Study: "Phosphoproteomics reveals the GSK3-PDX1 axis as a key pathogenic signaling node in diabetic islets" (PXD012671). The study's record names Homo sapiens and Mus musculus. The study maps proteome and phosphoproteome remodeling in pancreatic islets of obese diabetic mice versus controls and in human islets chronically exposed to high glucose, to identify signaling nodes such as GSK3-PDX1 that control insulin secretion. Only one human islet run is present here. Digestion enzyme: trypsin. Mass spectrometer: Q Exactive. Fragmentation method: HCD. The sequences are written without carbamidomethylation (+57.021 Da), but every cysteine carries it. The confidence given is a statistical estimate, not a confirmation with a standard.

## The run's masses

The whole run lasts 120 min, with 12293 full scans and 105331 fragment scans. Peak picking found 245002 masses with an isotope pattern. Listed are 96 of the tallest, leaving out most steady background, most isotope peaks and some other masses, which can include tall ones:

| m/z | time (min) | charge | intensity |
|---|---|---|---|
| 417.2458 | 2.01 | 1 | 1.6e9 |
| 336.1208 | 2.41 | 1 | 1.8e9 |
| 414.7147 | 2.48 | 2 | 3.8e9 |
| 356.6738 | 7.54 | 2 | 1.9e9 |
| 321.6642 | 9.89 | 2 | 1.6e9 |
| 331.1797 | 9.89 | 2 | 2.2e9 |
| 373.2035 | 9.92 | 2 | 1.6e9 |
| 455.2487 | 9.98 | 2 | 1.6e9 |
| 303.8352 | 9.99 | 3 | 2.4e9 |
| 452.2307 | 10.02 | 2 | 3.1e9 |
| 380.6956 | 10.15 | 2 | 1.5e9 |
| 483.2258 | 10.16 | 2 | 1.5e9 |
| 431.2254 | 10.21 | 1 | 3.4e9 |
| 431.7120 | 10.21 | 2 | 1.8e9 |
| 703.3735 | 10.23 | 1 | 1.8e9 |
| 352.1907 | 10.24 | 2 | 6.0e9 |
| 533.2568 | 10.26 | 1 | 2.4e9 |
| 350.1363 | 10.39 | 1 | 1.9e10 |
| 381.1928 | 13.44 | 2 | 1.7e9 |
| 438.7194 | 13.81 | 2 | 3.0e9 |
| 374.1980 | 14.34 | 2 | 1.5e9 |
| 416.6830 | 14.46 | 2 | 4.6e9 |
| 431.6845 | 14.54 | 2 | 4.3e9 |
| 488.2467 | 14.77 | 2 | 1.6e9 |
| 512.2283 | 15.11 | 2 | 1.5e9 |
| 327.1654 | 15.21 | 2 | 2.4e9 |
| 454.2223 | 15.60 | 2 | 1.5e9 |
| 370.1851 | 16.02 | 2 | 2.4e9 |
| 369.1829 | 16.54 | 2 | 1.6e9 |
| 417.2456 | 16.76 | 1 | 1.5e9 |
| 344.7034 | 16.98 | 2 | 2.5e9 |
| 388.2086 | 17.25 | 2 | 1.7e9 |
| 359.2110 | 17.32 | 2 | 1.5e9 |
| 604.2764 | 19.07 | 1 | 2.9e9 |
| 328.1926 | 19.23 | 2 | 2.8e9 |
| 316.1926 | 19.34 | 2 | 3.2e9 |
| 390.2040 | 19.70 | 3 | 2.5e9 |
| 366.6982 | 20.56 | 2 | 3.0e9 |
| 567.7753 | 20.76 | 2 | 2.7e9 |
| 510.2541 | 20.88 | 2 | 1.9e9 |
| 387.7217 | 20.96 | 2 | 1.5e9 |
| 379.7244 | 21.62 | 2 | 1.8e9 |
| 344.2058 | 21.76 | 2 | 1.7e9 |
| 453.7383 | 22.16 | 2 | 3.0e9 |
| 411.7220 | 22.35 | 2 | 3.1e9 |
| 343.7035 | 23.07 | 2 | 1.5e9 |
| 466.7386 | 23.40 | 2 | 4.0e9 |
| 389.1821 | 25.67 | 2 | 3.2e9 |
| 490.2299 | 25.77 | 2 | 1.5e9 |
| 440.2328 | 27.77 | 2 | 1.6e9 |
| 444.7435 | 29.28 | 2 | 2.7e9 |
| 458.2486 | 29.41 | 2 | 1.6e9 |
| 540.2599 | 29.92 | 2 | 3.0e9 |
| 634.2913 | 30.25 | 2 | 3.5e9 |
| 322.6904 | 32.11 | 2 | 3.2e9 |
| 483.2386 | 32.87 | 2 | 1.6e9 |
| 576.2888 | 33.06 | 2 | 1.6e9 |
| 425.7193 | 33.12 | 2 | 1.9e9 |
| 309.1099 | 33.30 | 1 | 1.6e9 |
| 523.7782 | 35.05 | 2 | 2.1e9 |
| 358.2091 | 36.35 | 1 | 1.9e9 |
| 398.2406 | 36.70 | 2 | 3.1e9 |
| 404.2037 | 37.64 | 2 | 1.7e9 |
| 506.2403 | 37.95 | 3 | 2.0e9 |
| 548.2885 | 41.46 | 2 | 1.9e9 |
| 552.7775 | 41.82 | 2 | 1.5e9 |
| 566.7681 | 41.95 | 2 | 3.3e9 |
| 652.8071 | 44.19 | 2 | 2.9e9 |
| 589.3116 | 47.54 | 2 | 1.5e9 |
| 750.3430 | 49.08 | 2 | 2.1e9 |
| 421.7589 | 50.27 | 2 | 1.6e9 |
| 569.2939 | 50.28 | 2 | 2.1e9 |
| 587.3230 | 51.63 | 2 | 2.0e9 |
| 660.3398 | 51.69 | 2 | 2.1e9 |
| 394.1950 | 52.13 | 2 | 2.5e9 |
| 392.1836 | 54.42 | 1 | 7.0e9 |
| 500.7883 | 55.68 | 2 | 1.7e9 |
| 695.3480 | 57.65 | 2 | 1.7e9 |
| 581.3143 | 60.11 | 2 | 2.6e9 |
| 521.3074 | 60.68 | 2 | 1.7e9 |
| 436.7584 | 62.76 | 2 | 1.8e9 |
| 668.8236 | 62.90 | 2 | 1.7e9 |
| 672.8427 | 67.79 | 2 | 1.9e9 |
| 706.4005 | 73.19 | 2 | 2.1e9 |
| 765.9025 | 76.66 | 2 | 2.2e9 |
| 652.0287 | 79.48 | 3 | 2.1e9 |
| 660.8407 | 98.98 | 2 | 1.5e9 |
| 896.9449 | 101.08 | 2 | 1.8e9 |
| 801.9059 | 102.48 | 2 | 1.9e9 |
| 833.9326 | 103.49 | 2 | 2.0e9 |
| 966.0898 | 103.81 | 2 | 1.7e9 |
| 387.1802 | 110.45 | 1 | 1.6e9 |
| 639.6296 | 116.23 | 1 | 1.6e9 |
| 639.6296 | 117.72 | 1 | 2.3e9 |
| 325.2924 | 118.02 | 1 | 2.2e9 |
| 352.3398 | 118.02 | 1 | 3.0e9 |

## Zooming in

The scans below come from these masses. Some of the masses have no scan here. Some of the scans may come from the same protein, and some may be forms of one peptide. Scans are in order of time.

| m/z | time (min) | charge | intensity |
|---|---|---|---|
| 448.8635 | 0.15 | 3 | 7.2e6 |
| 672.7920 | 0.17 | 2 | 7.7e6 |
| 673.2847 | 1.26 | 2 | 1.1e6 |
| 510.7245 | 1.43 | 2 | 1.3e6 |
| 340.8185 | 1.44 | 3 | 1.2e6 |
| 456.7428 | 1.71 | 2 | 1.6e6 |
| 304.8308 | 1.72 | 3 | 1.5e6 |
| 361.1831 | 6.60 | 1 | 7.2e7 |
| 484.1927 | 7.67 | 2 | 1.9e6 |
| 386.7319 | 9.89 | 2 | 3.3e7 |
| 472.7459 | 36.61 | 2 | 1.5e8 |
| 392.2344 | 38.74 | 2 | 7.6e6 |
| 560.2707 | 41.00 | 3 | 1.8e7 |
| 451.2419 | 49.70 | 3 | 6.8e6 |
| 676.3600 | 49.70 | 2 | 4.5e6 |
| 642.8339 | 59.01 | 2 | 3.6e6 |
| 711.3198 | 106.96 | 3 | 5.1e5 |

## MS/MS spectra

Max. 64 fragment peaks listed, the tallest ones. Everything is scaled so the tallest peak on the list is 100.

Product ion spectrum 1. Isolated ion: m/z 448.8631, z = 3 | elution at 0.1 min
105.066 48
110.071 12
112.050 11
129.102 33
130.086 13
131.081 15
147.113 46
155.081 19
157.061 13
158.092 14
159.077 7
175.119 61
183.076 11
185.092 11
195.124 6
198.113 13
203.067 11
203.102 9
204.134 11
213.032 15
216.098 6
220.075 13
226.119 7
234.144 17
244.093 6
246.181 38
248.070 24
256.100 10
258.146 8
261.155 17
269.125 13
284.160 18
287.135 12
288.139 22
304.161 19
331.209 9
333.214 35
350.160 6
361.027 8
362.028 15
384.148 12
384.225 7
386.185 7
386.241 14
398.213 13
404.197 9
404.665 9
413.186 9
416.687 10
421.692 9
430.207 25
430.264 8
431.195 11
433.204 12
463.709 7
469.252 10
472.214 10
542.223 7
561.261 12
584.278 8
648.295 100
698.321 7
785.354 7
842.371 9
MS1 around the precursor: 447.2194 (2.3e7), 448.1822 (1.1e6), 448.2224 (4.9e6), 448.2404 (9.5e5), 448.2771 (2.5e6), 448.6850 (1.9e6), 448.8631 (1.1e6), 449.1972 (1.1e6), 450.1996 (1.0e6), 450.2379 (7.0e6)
Ions assigned:
* 110.071 = Imm-H
* 129.102 = y1-H2O
* 130.086 = y1-NH3
* 131.081 = y2 2+
* 147.113 = y1
* 183.076 = b2-NH3
* 261.155 = y2
* 269.125 = b3-H2O
* 287.135 = b3
* 384.148 = b4-H2O
* 398.213 = y3
* 421.692 = y8 2+
* 469.252 = y4
* 472.214 = y9 2+
* 542.223 = b6-H2O
* 584.278 = y5
* 698.321 = y6
* 785.354 = y7
* 842.371 = y8
Possible sequences:
#1 QASDTGSNDAHNK: very strong
Source protein: Calpastatin (CAST, P20810)

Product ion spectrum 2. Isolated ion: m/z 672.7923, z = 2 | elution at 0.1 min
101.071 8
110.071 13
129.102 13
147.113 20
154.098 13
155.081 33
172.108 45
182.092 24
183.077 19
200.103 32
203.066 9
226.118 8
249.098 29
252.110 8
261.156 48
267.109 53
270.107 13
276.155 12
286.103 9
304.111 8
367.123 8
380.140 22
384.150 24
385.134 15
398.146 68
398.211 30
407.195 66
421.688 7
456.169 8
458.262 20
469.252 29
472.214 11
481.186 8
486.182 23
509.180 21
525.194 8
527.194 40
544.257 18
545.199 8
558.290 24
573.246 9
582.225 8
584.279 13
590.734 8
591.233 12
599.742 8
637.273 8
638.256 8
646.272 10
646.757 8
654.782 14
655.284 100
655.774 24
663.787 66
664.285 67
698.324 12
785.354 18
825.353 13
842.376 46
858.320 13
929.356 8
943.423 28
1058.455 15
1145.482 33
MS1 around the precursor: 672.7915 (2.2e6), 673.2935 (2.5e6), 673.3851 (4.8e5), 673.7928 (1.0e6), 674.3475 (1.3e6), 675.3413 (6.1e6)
The same neutral mass as scan 1, in a different charge state and at about the same time. Shared peaks include scan 1's y3, y4, y5, y6, y7, y8, y8 2+ and y9 2+.
Ions assigned:
* 101.071 = a1
* 110.071 = Imm-H
* 129.102 = y1-H2O
* 147.113 = y1
* 172.108 = a2
* 182.092 = b2-H2O
* 183.077 = b2-NH3
* 200.103 = b2
* 203.066 = int(SD)
* 252.110 = int(HN)
* 261.156 = y2
* 270.107 = b3-NH3
* 286.103 = int(SDT-H2O)
* 304.111 = int(SDT)
* 384.150 = b4-H2O
* 385.134 = b4-NH3
* 398.211 = y3
* 421.688 = y8 2+
* 469.252 = y4
* 472.214 = y9 2+
* 486.182 = b5-NH3
* 573.246 = y11 2+
* 584.279 = y5
* 590.734 = b12-H2O 2+
* 599.742 = b12 2+
* 663.787 = parent-H2O 2+
* 664.285 = parent-NH3 2+
* 698.324 = y6
* 785.354 = y7
* 825.353 = y8-NH3
* 842.376 = y8
* 858.320 = b9-H2O
* 929.356 = b10-H2O
* 943.423 = y9
* 1058.455 = y10
* 1145.482 = y11
Possible sequences:
#1 QASDTGSNDAHNK: very strong
Source protein: Calpastatin (CAST, P20810)

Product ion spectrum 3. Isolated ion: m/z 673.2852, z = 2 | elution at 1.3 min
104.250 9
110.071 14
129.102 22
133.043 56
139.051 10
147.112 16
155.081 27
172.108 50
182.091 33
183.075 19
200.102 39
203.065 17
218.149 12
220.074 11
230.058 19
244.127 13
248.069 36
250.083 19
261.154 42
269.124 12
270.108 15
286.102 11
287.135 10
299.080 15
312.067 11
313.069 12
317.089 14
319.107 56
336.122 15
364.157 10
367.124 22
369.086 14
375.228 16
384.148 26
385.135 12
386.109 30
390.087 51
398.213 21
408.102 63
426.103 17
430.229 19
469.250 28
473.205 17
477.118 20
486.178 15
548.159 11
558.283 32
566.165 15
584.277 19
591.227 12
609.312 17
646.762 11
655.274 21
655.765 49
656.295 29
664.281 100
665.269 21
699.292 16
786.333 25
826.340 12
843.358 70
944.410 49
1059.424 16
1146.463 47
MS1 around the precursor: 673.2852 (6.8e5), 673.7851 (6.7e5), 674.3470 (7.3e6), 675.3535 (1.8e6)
Compared with scan 2, the neutral mass is about 0.99 Da heavier. Shared peaks include scan 2's b2, y1, y2, y3, y4 and y5. Shifted by that mass: scan 2's y7 to 786.333, y8 to 843.358, y9 to 944.410, y10 to 1059.424, y11 to 1146.463.
Ions assigned:
* 110.071 = Imm-H
* 129.102 = y1-H2O
* 147.112 = y1
* 172.108 = a2
* 182.091 = b2-H2O
* 183.075 = b2-NH3
* 200.102 = b2
* 203.065 = int(SD)
* 244.127 = y2-NH3
* 261.154 = y2
* 269.124 = b3-H2O
* 270.108 = b3-NH3
* 287.135 = b3
* 384.148 = b4-H2O
* 385.135 = b4-NH3
* 398.213 = y3
* 469.250 = y4
* 486.178 = b5-NH3
* 584.277 = y5
* 591.227 = b12-H2O 2+
* 664.281 = parent-H2O 2+
* 699.292 = y6
* 786.333 = y7
* 826.340 = y8-NH3
* 843.358 = y8
* 944.410 = y9
* 1059.424 = y10
* 1146.463 = y11
Possible sequences:
#1 QASDTGSN(deam)DAHNK: very strong
Source protein: Calpastatin (CAST, P20810)

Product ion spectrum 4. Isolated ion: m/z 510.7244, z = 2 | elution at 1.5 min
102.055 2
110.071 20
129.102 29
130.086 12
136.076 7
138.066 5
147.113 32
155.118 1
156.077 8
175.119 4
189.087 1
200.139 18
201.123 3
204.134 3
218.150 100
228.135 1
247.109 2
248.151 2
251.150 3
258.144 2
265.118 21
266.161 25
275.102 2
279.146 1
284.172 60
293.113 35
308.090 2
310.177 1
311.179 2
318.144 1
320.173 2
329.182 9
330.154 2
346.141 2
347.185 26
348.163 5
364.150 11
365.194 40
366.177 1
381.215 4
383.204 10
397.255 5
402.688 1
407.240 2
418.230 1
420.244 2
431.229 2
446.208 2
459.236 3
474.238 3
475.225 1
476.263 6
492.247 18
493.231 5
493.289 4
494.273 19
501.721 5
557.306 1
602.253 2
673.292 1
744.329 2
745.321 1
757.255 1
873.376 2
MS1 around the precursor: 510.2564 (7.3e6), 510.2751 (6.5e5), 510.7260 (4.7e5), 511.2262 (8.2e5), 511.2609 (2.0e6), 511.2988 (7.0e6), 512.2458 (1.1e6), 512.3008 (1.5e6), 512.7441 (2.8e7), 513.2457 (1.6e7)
Ions assigned:
* 102.055 = a1
* 110.071 = Imm-H
* 129.102 = y1-H2O
* 130.086 = y1-NH3
* 147.113 = y1
* 189.087 = a2
* 402.688 = y7 2+
* 420.244 = y4
* 446.208 = y8 2+
* 501.721 = parent-H2O 2+
* 557.306 = y5
* 757.255 = b7-H2O
* 873.376 = y8-H2O
Possible sequences:
#1 ESSCHSSVK: strong
Source protein: Serum response factor-binding protein 1 (SRFBP1, Q8NEF9)

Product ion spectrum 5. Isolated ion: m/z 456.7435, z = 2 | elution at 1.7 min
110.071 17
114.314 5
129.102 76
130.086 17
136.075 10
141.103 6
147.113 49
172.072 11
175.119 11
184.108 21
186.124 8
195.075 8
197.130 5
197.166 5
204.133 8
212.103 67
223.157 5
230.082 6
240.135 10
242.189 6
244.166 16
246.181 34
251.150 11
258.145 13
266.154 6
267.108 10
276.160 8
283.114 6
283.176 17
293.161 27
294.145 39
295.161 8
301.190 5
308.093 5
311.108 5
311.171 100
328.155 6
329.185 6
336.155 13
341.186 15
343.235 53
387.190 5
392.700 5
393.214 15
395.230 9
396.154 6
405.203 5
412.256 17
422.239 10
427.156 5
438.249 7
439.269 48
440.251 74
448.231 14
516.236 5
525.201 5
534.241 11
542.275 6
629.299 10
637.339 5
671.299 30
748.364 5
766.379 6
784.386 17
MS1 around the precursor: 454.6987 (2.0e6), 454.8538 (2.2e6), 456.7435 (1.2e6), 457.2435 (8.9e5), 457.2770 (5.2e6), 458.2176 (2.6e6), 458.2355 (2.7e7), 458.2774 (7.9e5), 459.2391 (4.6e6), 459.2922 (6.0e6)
Ions assigned:
* 110.071 = Imm-H
* 129.102 = y1-H2O
* 130.086 = y1-NH3
* 147.113 = y1
* 242.189 = b2
* 258.145 = y2-H2O
* 276.160 = y2
* 336.155 = y5 2+
* 387.190 = y3-H2O
* 392.700 = y6 2+
* 396.154 = int(HEE)
* 405.203 = y3
* 448.231 = parent-NH3 2+
* 516.236 = y4-H2O
* 525.201 = int(HEEE)
* 534.241 = y4
* 637.339 = b5
* 671.299 = y5
* 748.364 = b6-H2O
* 766.379 = b6
* 784.386 = y6
Possible sequences:
#1 KLHEEEK: very strong
Source protein: Intersectin-1 (ITSN1, Q15811)

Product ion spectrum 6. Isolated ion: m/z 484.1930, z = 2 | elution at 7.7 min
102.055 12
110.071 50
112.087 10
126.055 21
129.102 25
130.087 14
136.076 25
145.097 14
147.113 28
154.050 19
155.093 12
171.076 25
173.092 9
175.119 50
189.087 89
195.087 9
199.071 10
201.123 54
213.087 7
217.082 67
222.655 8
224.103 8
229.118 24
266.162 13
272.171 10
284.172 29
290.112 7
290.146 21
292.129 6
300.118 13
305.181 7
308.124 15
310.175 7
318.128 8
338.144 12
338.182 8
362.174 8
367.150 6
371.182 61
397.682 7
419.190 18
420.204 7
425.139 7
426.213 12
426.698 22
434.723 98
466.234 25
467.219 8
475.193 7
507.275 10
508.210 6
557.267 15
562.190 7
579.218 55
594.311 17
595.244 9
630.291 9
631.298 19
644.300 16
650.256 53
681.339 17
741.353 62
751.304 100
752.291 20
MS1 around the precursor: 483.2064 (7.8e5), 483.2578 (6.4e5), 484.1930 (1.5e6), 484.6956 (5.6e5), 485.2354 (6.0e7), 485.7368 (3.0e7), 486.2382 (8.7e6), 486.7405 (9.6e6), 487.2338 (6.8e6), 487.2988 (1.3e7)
Ions assigned:
* 102.055 = Imm-E
* 112.087 = Imm-R-NH3
* 175.119 = y1
* 189.087 = a2
* 199.071 = b2-H2O
* 217.082 = b2
* 290.112 = y4 2+
* 290.146 = y2
* 300.118 = b3-H2O
* 318.128 = b3
* 367.150 = y6-H2O 2+
* 419.190 = y3
* 475.193 = parent-H2O 2+
* 562.190 = y4-NH3
* 579.218 = y4
* 650.256 = y5
* 751.304 = y6
Possible sequences:
#1 SETACEDR: very strong
Source protein: Uridine-cytidine kinase-like 1 (UCKL1, Q9NWZ5)

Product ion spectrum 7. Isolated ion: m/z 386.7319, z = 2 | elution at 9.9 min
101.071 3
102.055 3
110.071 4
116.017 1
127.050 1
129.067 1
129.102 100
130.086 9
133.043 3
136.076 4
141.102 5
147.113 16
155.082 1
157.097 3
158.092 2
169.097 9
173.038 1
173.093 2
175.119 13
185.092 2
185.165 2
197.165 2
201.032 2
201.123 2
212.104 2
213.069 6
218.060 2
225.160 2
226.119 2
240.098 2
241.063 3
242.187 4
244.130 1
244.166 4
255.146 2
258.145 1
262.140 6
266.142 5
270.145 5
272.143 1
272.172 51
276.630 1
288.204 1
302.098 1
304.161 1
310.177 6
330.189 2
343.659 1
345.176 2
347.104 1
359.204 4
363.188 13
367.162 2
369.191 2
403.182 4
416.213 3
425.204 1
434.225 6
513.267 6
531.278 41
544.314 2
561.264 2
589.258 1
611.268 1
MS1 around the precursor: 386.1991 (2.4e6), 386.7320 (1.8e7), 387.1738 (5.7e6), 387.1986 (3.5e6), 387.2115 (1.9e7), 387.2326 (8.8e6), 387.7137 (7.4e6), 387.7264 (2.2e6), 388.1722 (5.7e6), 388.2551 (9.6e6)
Ions assigned:
* 129.102 = y1-H2O
* 130.086 = y1-NH3
* 147.113 = y1
* 225.160 = b2-NH3
* 242.187 = b2
* 244.130 = y2-H2O
* 262.140 = y2
* 266.142 = y5 2+
* 270.145 = int(PAT)
* 330.189 = y6 2+
* 345.176 = y3-H2O
* 363.188 = y3
* 416.213 = y4-H2O
* 434.225 = y4
* 513.267 = y5-H2O
* 531.278 = y5
Possible sequences:
#1 LKPATDK: very strong
Source protein: Calpastatin (CAST, P20810)

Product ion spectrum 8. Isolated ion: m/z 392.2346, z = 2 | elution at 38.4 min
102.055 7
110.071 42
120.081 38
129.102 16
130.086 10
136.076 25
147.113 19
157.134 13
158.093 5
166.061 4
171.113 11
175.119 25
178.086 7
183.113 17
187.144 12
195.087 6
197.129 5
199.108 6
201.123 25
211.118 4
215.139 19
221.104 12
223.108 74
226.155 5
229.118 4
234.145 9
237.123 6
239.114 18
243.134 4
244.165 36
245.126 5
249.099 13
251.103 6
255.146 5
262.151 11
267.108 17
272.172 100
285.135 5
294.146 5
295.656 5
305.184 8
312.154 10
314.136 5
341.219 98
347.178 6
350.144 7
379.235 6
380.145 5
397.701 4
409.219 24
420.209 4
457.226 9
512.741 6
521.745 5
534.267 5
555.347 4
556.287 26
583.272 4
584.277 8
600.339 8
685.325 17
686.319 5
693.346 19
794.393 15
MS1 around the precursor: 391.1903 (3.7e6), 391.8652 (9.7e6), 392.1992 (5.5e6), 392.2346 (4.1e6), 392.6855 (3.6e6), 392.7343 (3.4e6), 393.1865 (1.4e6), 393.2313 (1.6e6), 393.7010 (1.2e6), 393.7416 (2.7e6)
Ions assigned:
* 102.055 = a1
* 129.102 = y1-H2O
* 130.086 = y1-NH3
* 147.113 = y1
* 201.123 = a2
* 226.155 = y2-H2O
* 229.118 = b2
* 244.165 = y2
* 312.154 = b3-H2O
* 341.219 = y3
* 555.347 = y5
Possible sequences:
#1 EVTIPPK: strong
Source protein: Calpastatin (CAST, P20810)
Probable second peptide in the scan: LEHTHFFSR (3+, m/z 391.87): y1 175.119, b2 243.134, y2 262.151, y3 409.219, y4 556.287, y5 693.346, y6 794.393

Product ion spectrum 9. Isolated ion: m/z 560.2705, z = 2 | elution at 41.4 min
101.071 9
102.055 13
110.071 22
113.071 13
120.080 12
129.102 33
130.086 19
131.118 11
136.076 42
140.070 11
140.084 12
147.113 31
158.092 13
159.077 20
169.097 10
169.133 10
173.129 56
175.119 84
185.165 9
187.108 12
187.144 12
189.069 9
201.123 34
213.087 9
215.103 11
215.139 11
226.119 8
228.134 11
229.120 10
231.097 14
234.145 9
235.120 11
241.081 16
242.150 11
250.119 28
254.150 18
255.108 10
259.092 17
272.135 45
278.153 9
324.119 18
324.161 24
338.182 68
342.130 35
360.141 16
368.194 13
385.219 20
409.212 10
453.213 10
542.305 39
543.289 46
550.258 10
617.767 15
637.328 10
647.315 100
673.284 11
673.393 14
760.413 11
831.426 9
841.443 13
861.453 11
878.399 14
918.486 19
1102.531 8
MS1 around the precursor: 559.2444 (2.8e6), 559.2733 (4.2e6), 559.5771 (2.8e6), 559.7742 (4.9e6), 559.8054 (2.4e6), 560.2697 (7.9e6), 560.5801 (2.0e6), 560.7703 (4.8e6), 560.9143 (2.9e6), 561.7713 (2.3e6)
Ions assigned:
* 102.055 = a1
* 136.076 = Imm-Y
* 158.092 = y1-NH3
* 175.119 = y1
* 231.097 = a2
* 241.081 = b2-H2O
* 259.092 = b2
* 324.161 = y5 2+
* 338.182 = y2
* 342.130 = b3-H2O
* 360.141 = b3
* 453.213 = y3
* 550.258 = y4
* 647.315 = y5
* 861.453 = y7
Possible sequences:
#1 EETIPPDYR: very strong
Source protein: Calpastatin (CAST, P20810)

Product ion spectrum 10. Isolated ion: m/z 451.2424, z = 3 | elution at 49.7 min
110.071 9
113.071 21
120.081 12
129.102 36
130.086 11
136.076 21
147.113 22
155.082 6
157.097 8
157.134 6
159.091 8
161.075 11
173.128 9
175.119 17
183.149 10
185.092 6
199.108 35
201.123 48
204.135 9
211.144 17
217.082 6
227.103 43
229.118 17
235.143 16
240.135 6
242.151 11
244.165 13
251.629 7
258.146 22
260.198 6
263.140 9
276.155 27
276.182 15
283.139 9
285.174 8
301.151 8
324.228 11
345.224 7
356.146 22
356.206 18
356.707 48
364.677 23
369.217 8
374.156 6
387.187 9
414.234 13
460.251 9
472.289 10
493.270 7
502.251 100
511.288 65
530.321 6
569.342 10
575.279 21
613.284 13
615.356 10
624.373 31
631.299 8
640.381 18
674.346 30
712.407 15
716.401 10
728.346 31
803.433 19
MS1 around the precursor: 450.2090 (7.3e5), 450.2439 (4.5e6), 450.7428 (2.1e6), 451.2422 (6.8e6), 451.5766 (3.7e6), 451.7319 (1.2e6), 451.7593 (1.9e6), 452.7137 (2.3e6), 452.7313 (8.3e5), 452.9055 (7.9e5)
Ions assigned:
* 129.102 = y1-H2O
* 130.086 = y1-NH3
* 147.113 = y1
* 251.629 = y4 2+
* 258.146 = y2-H2O
* 276.155 = y2
* 283.139 = b3-H2O
* 301.151 = b3
* 324.228 = int(PLL)
* 356.146 = int(EPE)
* 364.677 = y6 2+
* 387.187 = y3-H2O
* 502.251 = y4
* 511.288 = b5
* 613.284 = y5-H2O
* 624.373 = b6
* 631.299 = y5
* 728.346 = y6
Possible sequences:
#1 DGKPLLPEPEEK: very strong
Source protein: Calpastatin (CAST, P20810)

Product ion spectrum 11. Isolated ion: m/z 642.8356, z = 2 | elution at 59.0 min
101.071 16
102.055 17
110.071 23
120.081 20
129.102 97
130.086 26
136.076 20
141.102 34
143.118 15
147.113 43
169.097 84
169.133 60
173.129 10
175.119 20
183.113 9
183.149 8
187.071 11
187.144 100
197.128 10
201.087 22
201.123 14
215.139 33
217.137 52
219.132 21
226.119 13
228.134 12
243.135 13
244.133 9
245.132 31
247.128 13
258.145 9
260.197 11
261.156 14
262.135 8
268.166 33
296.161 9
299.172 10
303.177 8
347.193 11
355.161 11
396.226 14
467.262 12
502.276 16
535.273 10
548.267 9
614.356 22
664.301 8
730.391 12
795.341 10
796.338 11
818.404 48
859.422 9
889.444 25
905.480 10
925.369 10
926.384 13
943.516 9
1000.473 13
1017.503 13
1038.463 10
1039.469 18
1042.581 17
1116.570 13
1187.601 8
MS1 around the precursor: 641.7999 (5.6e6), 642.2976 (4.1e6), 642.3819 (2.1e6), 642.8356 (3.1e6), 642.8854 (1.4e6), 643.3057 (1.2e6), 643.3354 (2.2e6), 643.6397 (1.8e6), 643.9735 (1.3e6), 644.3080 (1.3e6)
Ions assigned:
* 101.071 = Imm-Q
* 102.055 = Imm-E
* 129.102 = y1-H2O
* 130.086 = y1-NH3
* 141.102 = a2
* 147.113 = y1
* 169.097 = b2
* 258.145 = y2-H2O
* 268.166 = b3
* 299.172 = int(AVQ)
* 347.193 = y3
* 396.226 = b4
* 467.262 = b5
* 535.273 = y5
* 818.404 = y7
* 889.444 = y8
* 1000.473 = y9-NH3
* 1017.503 = y9
* 1116.570 = y10
* 1187.601 = y11
Possible sequences:
#1 PAVQAPWSTAEK: very strong
Source protein: Intersectin-1 (ITSN1, Q15811)

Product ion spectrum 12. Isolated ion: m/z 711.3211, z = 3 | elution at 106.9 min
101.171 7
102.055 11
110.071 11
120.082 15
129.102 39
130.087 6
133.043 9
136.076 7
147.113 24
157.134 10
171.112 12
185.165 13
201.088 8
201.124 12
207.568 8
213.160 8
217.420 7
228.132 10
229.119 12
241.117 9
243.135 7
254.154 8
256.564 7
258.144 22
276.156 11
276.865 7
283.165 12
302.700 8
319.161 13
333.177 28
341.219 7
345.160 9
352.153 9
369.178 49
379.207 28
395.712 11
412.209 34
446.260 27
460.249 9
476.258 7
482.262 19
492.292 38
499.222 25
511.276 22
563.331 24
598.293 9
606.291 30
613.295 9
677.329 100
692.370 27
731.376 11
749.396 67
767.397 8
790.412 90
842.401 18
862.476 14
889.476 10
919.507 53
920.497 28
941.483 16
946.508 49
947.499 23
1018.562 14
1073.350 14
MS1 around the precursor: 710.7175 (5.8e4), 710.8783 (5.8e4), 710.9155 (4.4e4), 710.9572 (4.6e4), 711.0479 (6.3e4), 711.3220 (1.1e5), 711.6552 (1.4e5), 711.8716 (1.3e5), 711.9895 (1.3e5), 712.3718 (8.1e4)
Ions assigned: -
Possible sequences: unidentified

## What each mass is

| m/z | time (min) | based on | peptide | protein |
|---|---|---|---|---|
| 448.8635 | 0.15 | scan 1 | QASDTGSNDAHNK | CAST |
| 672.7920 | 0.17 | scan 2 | QASDTGSNDAHNK | CAST |
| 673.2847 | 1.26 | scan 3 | QASDTGSN(deam)DAHNK | CAST |
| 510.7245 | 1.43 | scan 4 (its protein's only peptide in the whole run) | ESSCHSSVK | SRFBP1 (rests on one peptide) |
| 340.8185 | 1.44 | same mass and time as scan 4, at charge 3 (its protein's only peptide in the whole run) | ESSCHSSVK | SRFBP1 (rests on one peptide) |
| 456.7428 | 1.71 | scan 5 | KLHEEEK | ITSN1 |
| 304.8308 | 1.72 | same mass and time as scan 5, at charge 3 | KLHEEEK | ITSN1 |
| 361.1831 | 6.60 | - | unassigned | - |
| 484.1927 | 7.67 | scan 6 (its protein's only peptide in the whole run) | SETACEDR | UCKL1 (rests on one peptide) |
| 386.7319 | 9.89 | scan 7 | LKPATDK | CAST |
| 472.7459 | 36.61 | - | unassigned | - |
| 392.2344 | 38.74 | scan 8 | EVTIPPK | CAST |
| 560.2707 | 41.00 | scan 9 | EETIPPDYR | CAST |
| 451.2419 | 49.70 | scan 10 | DGKPLLPEPEEK | CAST |
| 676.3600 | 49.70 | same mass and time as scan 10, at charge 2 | DGKPLLPEPEEK | CAST |
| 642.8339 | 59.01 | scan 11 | PAVQAPWSTAEK | ITSN1 |
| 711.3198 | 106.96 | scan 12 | unassigned | - |

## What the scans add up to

- Scans 1, 2, 3, 7, 8, 9 and 10: 5 peptides of Calpastatin (CAST, P20810). These scans cover residues 69-81, 198-204, 341-359 and 474-482 of its 708 residues.
- Scans 5 and 11: 2 peptides of Intersectin-1 (ITSN1, Q15811). These scans cover residues 675-681 and 718-729 of its 1721 residues.